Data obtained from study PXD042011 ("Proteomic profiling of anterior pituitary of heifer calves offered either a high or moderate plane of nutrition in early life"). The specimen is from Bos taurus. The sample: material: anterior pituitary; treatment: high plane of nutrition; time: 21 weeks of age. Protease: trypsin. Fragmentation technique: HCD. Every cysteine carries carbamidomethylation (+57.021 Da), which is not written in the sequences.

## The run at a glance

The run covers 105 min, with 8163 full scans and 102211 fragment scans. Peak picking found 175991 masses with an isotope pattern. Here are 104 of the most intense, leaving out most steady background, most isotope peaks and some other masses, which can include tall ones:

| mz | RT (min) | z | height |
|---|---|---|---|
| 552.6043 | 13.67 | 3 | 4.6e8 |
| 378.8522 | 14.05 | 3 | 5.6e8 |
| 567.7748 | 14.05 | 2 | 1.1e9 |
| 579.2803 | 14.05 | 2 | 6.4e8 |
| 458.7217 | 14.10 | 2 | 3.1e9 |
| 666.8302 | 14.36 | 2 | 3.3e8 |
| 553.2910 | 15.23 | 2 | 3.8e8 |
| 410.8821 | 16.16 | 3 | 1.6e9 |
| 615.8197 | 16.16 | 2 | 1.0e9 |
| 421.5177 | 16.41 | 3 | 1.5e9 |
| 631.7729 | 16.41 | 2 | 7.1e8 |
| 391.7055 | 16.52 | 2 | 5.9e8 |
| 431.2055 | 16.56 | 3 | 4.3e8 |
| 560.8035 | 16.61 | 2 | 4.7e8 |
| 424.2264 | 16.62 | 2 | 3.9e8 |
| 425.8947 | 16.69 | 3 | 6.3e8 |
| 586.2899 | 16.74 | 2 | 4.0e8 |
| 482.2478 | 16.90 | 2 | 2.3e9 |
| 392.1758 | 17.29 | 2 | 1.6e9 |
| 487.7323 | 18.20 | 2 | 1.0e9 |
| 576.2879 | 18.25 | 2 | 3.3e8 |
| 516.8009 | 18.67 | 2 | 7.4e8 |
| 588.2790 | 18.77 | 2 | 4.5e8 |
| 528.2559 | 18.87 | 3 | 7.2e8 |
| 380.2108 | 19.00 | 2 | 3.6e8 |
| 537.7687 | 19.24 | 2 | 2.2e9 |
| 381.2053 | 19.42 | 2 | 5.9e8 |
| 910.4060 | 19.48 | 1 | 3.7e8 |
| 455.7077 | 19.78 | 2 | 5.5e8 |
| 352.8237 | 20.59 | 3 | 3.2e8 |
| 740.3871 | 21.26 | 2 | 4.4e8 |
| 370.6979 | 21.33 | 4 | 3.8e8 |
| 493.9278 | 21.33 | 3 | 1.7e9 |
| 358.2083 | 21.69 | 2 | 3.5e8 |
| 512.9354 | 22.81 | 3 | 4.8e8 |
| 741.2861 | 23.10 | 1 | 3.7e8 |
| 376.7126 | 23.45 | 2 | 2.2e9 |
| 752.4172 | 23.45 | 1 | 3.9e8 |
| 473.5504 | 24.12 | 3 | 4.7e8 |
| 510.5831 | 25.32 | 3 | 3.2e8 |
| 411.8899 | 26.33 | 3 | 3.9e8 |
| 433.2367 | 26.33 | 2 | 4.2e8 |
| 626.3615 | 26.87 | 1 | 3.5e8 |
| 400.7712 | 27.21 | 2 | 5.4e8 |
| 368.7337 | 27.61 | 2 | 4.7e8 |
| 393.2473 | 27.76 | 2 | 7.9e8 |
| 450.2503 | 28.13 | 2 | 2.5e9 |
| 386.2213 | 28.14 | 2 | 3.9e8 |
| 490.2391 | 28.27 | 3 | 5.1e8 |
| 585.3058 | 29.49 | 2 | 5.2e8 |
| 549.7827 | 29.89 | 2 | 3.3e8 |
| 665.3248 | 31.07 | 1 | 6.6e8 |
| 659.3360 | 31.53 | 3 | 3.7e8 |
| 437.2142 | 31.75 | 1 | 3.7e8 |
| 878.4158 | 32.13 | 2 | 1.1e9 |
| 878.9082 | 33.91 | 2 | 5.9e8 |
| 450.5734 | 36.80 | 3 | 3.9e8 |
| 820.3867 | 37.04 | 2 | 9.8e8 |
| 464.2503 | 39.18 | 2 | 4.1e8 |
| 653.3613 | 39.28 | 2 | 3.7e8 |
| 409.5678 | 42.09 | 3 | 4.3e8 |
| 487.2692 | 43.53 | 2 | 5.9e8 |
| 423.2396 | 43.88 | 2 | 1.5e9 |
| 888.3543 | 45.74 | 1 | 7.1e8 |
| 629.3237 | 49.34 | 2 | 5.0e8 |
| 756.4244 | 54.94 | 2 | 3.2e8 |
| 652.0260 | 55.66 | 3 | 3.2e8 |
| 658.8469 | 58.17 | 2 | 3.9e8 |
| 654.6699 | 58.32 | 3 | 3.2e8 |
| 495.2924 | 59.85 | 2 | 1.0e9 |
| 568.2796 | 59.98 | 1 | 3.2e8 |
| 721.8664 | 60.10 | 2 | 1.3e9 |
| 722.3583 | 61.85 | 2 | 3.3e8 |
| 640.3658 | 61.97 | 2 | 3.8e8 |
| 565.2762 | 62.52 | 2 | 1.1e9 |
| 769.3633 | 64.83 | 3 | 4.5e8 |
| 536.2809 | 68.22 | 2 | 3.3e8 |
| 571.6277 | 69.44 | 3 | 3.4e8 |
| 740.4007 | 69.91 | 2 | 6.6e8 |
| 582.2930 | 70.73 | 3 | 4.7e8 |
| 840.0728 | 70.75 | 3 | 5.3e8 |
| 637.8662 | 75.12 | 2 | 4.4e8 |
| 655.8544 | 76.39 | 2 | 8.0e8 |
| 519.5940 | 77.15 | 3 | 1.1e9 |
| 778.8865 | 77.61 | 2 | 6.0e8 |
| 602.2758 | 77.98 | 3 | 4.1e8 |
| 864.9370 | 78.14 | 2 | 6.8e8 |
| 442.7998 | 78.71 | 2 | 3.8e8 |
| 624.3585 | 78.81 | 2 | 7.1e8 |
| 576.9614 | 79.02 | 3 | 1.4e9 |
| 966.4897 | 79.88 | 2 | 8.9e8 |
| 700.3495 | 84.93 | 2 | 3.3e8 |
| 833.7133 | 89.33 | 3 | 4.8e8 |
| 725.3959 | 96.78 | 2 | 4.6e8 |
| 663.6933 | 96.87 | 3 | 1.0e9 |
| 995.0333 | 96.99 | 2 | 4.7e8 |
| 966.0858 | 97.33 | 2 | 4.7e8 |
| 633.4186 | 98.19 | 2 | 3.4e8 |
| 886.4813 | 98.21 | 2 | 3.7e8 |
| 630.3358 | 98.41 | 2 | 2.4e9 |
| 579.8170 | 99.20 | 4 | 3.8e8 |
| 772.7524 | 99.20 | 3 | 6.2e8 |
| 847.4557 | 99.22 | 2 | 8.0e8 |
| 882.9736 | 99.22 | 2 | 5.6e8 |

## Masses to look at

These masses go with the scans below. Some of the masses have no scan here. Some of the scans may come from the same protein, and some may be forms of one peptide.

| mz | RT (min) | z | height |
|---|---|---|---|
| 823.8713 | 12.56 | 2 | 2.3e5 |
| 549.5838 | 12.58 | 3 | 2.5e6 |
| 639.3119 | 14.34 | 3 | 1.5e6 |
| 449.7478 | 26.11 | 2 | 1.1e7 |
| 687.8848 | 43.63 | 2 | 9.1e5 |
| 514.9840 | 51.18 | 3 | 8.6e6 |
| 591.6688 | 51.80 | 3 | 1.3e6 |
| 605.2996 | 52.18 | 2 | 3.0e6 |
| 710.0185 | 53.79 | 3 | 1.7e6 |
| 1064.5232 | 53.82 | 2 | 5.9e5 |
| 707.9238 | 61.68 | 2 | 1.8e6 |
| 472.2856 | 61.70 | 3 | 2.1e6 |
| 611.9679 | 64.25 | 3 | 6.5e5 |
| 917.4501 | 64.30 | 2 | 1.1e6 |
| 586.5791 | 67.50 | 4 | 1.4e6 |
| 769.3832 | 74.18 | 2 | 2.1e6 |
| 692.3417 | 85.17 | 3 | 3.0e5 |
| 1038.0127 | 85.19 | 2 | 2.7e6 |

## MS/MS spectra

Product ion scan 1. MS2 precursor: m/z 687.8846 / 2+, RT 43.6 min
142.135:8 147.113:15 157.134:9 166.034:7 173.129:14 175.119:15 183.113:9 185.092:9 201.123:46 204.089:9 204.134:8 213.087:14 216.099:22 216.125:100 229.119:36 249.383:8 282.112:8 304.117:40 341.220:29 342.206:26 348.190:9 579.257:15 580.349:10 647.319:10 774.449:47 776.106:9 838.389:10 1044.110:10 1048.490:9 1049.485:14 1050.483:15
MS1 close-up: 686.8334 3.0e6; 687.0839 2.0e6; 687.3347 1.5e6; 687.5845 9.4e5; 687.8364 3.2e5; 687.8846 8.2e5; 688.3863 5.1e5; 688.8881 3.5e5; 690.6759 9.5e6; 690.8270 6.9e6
Peptide: DLLASTPPPAAPPK
Confidence: 90%
Lower-ranked matches: none in contention
From: Microtubule-associated protein 1S (MAP1S, A6QQ70)
Fragment assignments: {"y1": 147.113, "a2": 201.123, "b2": 229.119, "y3": 341.220, "b3": 342.206, "y6": 580.349, "y8": 774.449}

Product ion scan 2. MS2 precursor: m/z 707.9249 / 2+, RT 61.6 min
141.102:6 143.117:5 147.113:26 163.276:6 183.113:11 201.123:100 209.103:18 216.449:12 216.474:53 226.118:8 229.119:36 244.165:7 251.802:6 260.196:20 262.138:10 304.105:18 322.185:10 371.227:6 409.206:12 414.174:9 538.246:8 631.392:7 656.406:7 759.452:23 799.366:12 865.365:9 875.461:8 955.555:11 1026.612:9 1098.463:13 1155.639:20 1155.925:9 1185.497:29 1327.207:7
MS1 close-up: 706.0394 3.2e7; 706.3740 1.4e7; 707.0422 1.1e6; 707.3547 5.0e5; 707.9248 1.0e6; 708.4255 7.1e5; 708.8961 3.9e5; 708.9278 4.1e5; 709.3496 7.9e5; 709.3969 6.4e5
Peptide: RTLLFQPVAELK
Confidence: 99%
Lower-ranked matches: none in contention
From: ATP-dependent 6-phosphofructokinase (PFKP, E1BCW3)
Fragment assignments: {"y1": 147.113, "y2": 260.196, "y3-H2O": 371.227, "b5": 631.392, "y6": 656.406, "b6": 759.452, "b8": 955.555, "b9": 1026.612, "b10": 1155.639}

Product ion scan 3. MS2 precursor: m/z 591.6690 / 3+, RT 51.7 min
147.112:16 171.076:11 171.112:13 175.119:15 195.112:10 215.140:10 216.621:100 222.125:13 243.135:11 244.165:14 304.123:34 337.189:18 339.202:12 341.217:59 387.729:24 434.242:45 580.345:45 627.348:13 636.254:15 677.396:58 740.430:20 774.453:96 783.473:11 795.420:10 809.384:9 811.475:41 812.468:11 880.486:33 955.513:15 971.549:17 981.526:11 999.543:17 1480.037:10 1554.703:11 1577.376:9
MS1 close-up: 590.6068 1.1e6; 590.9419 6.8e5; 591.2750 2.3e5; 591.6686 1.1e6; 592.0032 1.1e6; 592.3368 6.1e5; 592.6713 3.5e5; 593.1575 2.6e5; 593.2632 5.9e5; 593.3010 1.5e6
Compared with scan 1, this peptide measures about 398.23 Da heavier. Recurring here: scan 1's y1, y3, y6 and y8. Moved by the same mass: scan 1's b2 to 627.348 (b5 here), b3 to 740.430 (b6 here).
Peptide: EIRDLLASTPPPAAPPK
Confidence: 99%
Lower-ranked matches: none in contention
From: Microtubule-associated protein 1S (MAP1S, A6QQ70)
Fragment assignments: {"y1": 147.112, "y3²⁺": 171.112, "internal-PP": 195.112, "a2": 215.140, "b2": 243.135, "y2": 244.165, "internal-PPAA": 337.189, "y7²⁺": 339.202, "y3": 341.217, "y8²⁺": 387.729, "internal-PPPAA": 434.242, "y6": 580.345, "b5": 627.348, "y7": 677.396, "b6": 740.430, "y8": 774.453, "a7": 783.473, "b7": 811.475, "b8-H2O": 880.486, "a9": 971.549, "b9-H2O": 981.526, "b9": 999.543}

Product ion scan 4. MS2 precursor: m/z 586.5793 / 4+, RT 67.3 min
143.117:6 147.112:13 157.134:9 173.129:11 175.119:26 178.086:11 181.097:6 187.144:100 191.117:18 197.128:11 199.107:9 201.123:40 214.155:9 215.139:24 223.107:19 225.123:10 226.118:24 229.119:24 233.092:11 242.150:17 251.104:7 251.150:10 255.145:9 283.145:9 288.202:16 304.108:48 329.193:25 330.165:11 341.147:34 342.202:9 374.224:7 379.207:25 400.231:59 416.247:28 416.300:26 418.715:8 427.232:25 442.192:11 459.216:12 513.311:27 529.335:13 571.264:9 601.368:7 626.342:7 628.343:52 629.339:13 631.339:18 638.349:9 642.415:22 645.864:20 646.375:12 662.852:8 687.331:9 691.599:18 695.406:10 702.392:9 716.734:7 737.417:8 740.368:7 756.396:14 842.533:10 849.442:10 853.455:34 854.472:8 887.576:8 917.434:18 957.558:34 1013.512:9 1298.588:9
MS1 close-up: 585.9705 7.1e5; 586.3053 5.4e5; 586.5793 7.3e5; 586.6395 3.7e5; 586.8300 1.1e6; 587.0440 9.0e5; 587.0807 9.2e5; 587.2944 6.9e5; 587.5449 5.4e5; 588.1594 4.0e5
Peptide: LQHLGFLREPVVTPQDLAGPR
Confidence: 99%
Lower-ranked matches: none in contention
From: a variant or close relative of Microtubule-associated protein 1S (MAP1S, A6QQ70)
Fragment assignments: {"y1": 175.119, "a2": 214.155, "b2-NH3": 225.123, "internal-AGP": 226.118, "b2": 242.150, "y2-NH3": 255.145, "y3": 329.193, "internal-PQD": 341.147, "b3": 379.207, "y4": 400.231, "y8-NH3²⁺": 418.715, "y8²⁺": 427.232, "internal-TPQD": 442.192, "y5": 513.311, "y6": 628.343, "b11²⁺": 645.864, "b12²⁺": 695.406, "b13-NH3²⁺": 737.417, "y7": 756.396, "y8": 853.455}

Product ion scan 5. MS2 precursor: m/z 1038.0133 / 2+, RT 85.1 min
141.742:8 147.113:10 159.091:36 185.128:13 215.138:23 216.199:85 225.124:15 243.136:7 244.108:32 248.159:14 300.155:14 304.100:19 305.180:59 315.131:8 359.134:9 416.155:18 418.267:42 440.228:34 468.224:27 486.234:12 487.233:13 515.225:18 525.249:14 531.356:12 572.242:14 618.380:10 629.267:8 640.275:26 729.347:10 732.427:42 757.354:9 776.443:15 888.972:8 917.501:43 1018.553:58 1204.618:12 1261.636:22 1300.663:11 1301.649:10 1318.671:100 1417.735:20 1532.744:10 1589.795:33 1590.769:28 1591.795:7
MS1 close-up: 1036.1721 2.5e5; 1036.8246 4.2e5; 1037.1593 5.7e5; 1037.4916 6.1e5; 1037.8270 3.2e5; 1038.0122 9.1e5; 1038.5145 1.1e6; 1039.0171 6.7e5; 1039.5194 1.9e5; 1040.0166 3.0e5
Peptide: EIGWGDVGGWTGQGGSILGTK
Confidence: 99%
Lower-ranked matches: none in contention
From: ATP-dependent 6-phosphofructokinase (PFKP, E1BCW3)
Fragment assignments: {"y1": 147.113, "imm(W)": 159.091, "a2": 215.138, "b2-H2O": 225.124, "b2": 243.136, "internal-GW": 244.108, "y2": 248.159, "b3": 300.155, "y3": 305.180, "internal-WGD": 359.134, "internal-GWGD": 416.155, "y4": 418.267, "b4-H2O": 468.224, "b4": 486.234, "b5-H2O": 525.249, "y5": 531.356, "y6": 618.380, "b6-H2O": 640.275, "y8": 732.427, "b7": 757.354, "y10": 917.501, "y11": 1018.553, "y12": 1204.618, "y13": 1261.636, "y14-H2O": 1300.663, "y14-NH3": 1301.649, "y14": 1318.671, "y15": 1417.735, "y16": 1532.744, "y17": 1589.795}

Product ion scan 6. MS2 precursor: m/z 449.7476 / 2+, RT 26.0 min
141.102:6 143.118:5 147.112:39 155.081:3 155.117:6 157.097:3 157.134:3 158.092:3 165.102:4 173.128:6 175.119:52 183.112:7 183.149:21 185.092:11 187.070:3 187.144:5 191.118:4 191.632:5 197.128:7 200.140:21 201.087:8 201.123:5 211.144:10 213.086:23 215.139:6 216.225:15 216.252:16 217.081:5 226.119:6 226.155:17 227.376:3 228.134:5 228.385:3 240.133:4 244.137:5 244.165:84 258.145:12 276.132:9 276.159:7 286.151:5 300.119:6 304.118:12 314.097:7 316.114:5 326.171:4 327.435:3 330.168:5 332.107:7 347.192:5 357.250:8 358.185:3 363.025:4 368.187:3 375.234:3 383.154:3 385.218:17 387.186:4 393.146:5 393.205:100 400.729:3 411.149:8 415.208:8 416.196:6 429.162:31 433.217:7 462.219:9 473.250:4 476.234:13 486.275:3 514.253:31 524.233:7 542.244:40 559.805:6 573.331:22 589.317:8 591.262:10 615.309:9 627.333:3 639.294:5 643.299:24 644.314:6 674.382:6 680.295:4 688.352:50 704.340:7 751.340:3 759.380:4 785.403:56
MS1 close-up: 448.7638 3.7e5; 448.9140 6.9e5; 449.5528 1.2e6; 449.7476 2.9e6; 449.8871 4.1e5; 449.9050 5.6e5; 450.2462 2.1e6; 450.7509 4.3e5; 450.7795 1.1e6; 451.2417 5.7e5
Peptide: LPDSEIPK
Confidence: 99%
Lower-ranked matches: none in contention
From: ATP-dependent 6-phosphofructokinase (PFKP, E1BCW3)
Fragment assignments: {"y1": 147.112, "a2": 183.149, "internal-PD-CO": 185.092, "b2": 211.144, "internal-PD": 213.086, "internal-SE": 217.081, "y2-H2O": 226.155, "y2": 244.165, "internal-PDS": 300.119, "internal-DSE-H2O": 314.097, "b3": 326.171, "internal-SEI": 330.168, "internal-DSE": 332.107, "y3": 357.250, "y7²⁺": 393.205, "internal-PDSE": 429.162, "a5": 514.253, "b5-H2O": 524.233, "b5": 542.244, "internal-PDSEIP": 639.294, "y6": 688.352, "y7": 785.403}

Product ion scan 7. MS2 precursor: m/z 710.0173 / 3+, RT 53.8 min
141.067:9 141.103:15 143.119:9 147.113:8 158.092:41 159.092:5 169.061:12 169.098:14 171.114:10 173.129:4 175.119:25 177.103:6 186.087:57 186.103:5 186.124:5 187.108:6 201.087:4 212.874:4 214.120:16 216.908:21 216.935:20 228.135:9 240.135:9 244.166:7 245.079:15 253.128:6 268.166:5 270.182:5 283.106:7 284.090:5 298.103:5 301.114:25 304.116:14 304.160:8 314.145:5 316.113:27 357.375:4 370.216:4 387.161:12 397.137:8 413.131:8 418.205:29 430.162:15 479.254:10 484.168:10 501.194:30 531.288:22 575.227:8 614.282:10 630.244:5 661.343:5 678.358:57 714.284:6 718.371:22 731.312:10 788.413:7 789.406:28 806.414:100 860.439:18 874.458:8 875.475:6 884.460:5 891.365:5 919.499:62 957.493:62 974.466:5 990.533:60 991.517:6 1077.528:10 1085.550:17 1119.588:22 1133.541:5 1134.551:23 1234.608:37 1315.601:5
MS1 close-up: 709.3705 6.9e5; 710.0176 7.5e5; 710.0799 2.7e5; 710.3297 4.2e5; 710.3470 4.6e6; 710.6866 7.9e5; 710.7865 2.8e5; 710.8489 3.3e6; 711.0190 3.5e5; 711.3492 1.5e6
Peptide: SNCNVGVVNVGAPAAGMNAAVR
Confidence: 90%
Lower-ranked matches: none in contention
From: ATP-dependent 6-phosphofructokinase (PFKP, E1BCW3)
Fragment assignments: {"y1-NH3": 158.092, "y1": 175.119, "internal-VGA": 228.135, "internal-APA": 240.135, "y10²⁺": 479.254, "b5": 575.227, "y6": 661.343, "b7-NH3": 714.284, "y7": 718.371, "b7": 731.312, "y8": 789.406, "y9": 860.439, "y10": 957.493, "y12": 1085.550}

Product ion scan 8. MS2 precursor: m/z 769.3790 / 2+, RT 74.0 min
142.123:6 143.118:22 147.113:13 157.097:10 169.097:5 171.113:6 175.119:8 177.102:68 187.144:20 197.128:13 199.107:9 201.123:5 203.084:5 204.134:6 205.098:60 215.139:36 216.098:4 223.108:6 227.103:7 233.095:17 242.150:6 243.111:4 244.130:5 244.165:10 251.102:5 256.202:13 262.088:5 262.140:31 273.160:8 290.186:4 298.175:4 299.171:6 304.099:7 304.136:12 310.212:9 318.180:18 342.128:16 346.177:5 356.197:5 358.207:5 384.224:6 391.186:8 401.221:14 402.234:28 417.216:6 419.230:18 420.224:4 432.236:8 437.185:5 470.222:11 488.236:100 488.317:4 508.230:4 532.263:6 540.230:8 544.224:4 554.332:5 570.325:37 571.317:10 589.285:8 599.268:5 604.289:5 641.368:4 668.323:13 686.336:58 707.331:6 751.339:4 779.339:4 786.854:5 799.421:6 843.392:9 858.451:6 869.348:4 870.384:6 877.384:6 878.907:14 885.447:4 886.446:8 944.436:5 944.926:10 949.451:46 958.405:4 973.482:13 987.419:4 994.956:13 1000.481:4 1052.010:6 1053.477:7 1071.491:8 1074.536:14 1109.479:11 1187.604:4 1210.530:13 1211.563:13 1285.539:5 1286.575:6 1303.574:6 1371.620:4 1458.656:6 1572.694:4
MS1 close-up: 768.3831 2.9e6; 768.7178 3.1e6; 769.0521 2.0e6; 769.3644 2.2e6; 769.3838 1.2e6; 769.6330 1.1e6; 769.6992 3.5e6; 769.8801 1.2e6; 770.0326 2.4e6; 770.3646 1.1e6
Peptide: LTITCPTFGDWAR
Confidence: 99%
Lower-ranked matches: none in contention
From: Microtubule-associated protein 1S (MAP1S, A6QQ70)
Fragment assignments: {"y1": 175.119, "a2": 187.144, "b2-H2O": 197.128, "b2": 215.139, "b3-H2O": 310.212, "y3": 432.236, "y5": 604.289, "y8": 949.451, "b9-H2O": 973.482, "y9": 1109.479, "y10": 1210.530}
Probable second peptide in the scan: GFITMALNSCHTSSLPTPEDK/3 at m/z 769.36, with y1 147.113, b2 205.098, y2 262.140, b3 318.180, b4 419.230, y4 488.236, y5 589.285, y6 686.336, y7 799.421, y8 886.446, y10 1074.536, y12 1371.620, y13 1458.656, y14 1572.694

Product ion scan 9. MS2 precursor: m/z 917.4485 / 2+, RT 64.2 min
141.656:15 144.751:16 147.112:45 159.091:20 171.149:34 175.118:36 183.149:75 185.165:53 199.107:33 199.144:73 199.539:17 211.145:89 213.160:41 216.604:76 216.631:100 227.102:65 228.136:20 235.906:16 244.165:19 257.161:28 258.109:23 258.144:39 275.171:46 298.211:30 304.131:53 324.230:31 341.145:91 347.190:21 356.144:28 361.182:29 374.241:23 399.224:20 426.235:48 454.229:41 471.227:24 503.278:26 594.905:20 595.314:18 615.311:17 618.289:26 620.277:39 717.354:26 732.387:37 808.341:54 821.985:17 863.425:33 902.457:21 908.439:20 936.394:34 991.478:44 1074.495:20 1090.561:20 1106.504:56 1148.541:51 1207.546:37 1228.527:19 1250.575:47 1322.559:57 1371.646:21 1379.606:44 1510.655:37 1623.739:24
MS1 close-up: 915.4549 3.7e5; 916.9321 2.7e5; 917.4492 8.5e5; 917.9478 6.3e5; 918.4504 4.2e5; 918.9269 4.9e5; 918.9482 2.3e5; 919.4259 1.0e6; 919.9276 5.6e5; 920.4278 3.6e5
Peptide: LPLMECVQMTQEVQK
Confidence: 99%
Lower-ranked matches: none in contention
From: ATP-dependent 6-phosphofructokinase (PFKP, E1BCW3)
Fragment assignments: {"y1": 147.112, "a2": 183.149, "b2": 211.145, "y2-H2O": 257.161, "y2-NH3": 258.144, "y2": 275.171, "b3": 324.230, "y3": 374.241, "internal-PLME": 471.227, "y4": 503.278, "y6": 732.387, "y7": 863.425, "p-H2O²⁺": 908.439, "y8": 991.478, "y9": 1090.561, "y10": 1250.575, "y11": 1379.606, "y12": 1510.655, "y13": 1623.739}

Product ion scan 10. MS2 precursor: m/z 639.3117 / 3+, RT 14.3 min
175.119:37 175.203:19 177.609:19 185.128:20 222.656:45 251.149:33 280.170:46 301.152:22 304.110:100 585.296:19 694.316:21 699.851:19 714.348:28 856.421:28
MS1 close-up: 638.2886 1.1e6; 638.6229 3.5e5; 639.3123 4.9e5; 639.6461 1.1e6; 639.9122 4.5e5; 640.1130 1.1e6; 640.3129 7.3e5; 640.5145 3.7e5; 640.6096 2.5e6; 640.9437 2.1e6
Peptide: LAERDEAAAGGGSGDDRLR
Confidence: 90%
Lower-ranked matches: none in contention
From: Microtubule-associated protein 1S (MAP1S, A6QQ70)
Fragment assignments: {"y1": 175.119, "b2": 185.128, "y3²⁺": 222.656, "y4²⁺": 280.170, "b5": 585.296, "b6": 714.348, "b8": 856.421}

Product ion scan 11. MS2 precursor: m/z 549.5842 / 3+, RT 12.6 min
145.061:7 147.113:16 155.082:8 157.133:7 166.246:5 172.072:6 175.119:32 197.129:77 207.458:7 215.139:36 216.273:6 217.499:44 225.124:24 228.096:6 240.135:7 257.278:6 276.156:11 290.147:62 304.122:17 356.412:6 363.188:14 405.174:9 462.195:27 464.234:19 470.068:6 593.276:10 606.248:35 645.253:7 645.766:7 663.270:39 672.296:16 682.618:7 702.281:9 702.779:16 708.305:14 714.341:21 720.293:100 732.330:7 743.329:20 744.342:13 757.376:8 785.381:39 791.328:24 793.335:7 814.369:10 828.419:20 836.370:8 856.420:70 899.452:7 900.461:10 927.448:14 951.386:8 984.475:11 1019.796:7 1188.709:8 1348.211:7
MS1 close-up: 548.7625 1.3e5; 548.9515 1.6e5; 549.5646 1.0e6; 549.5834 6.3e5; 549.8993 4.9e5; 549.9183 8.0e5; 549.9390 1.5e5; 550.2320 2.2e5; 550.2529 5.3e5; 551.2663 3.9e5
Compared with scan 10, the neutral mass is about 269.18 Da lighter. Shared peaks include that scan's b6, b8 and y1.
Peptide: LAERDEAAAGGGSGDDR
Confidence: 99%
Lower-ranked matches: none in contention
From: Microtubule-associated protein 1S (MAP1S, A6QQ70)
Fragment assignments: {"internal-GS": 145.061, "a2": 157.133, "internal-GGG": 172.072, "y1": 175.119, "y2": 290.147, "y3": 405.174, "y4": 462.195, "b9²⁺": 464.234, "b13²⁺": 593.276, "y6": 606.248, "y7-H2O": 645.253, "y7": 663.270, "y8-H2O": 702.281, "b6": 714.341, "y8": 720.293, "b7": 785.381, "y9": 791.328, "a8": 828.419, "b8": 856.420, "b9": 927.448, "b10": 984.475}

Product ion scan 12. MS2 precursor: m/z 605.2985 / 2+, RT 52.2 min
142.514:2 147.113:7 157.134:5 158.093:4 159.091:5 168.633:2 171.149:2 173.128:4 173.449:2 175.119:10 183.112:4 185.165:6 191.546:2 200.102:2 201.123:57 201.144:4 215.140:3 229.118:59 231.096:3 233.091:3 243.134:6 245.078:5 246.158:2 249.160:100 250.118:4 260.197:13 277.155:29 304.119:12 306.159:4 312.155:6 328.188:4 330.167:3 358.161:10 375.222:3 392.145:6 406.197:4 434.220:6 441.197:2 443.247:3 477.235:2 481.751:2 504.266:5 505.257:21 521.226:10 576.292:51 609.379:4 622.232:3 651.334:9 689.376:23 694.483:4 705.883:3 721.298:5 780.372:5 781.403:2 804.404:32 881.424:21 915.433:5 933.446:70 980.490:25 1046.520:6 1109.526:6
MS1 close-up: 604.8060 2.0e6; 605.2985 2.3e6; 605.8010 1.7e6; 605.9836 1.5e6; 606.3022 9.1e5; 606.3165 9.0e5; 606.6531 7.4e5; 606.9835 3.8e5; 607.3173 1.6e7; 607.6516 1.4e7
Peptide: YLEDIAAQMR
Confidence: 99%
Lower-ranked matches: none in contention
From: ATP-dependent 6-phosphofructokinase (PFKP, E1BCW3)
Fragment assignments: {"y1-NH3": 158.093, "y1": 175.119, "internal-AQ": 200.102, "internal-DI-CO": 201.123, "internal-LE-CO": 215.140, "internal-DI": 229.118, "internal-LE": 243.134, "internal-ED": 245.078, "a2": 249.160, "b2": 277.155, "y2": 306.159, "internal-LED": 358.161, "b3": 406.197, "y3": 434.220, "y4": 505.257, "b4": 521.226, "y5": 576.292, "y6": 689.376, "y7": 804.404, "y8-H2O": 915.433, "y8": 933.446}

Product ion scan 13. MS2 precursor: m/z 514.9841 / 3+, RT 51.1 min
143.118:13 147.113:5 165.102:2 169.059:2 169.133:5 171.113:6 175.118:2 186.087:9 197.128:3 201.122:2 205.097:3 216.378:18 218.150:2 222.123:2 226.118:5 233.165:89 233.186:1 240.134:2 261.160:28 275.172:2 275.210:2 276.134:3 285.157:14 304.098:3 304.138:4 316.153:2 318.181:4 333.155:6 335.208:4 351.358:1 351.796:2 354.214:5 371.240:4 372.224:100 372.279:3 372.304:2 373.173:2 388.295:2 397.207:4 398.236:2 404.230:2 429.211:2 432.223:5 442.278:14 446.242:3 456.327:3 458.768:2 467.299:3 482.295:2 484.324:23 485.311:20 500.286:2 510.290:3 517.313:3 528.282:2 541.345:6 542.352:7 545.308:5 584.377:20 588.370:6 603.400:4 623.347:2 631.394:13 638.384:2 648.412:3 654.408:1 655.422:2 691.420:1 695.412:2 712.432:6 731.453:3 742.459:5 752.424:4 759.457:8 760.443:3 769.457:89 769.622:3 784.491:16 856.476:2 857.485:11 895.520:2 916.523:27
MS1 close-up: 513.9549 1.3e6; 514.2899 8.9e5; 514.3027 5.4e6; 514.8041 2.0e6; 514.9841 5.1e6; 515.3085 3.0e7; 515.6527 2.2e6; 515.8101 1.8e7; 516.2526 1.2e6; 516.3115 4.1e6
Compared with scan 2, this peptide measures about 128.10 Da heavier. Shared peaks include scan 2's b5, b6 and y1. Moved by the same mass: scan 2's y2 to 388.295 (y3 here), y6 to 784.491 (y7 here).
Peptide: RTLLFQPVAELKK
Confidence: 90%
Lower-ranked matches: none in contention
From: ATP-dependent 6-phosphofructokinase (PFKP, E1BCW3)
Fragment assignments: {"y1": 147.113, "y2": 275.210, "b3-NH3": 354.214, "b3": 371.240, "y3": 388.295, "a4": 456.327, "b4-NH3": 467.299, "b4": 484.324, "y5": 588.370, "a5": 603.400, "b5": 631.394, "a6": 731.453, "b6": 759.457, "y7": 784.491, "y8-NH3": 895.520}

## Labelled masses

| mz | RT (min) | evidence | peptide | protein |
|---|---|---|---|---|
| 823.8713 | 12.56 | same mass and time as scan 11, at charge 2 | LAERDEAAAGGGSGDDR | MAP1S |
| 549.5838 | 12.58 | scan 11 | LAERDEAAAGGGSGDDR | MAP1S |
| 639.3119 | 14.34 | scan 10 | LAERDEAAAGGGSGDDRLR | MAP1S |
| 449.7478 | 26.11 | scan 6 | LPDSEIPK | PFKP |
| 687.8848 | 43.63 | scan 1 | DLLASTPPPAAPPK | MAP1S |
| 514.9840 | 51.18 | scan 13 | RTLLFQPVAELKK | PFKP |
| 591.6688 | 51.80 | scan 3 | EIRDLLASTPPPAAPPK | MAP1S |
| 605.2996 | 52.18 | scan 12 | YLEDIAAQMR | PFKP |
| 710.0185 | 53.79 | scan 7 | SNCNVGVVNVGAPAAGMNAAVR | PFKP |
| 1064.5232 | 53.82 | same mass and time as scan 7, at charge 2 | SNCNVGVVNVGAPAAGMNAAVR | PFKP |
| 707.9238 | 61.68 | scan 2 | RTLLFQPVAELK | PFKP |
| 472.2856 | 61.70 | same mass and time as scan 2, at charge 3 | RTLLFQPVAELK | PFKP |
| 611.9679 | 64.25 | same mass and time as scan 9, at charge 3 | LPLMECVQMTQEVQK | PFKP |
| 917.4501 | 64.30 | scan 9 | LPLMECVQMTQEVQK | PFKP |
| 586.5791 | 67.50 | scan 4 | LQHLGFLREPVVTPQDLAGPR | a variant or close relative of MAP1S |
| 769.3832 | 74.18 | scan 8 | LTITCPTFGDWAR | MAP1S |
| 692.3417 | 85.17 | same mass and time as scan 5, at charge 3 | EIGWGDVGGWTGQGGSILGTK | PFKP |
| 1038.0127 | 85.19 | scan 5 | EIGWGDVGGWTGQGGSILGTK | PFKP |

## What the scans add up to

- Scans 1, 3, 4, 8, 10 and 11: 6 peptides of Microtubule-associated protein 1S (MAP1S, A6QQ70) or of its close relatives.
- Scans 2, 5, 6, 7, 9, 12 and 13: 7 peptides of ATP-dependent 6-phosphofructokinase (PFKP, E1BCW3). These scans cover residues 474-488, 520-549, 579-599, 606-615 and 844-856 of its 909 residues.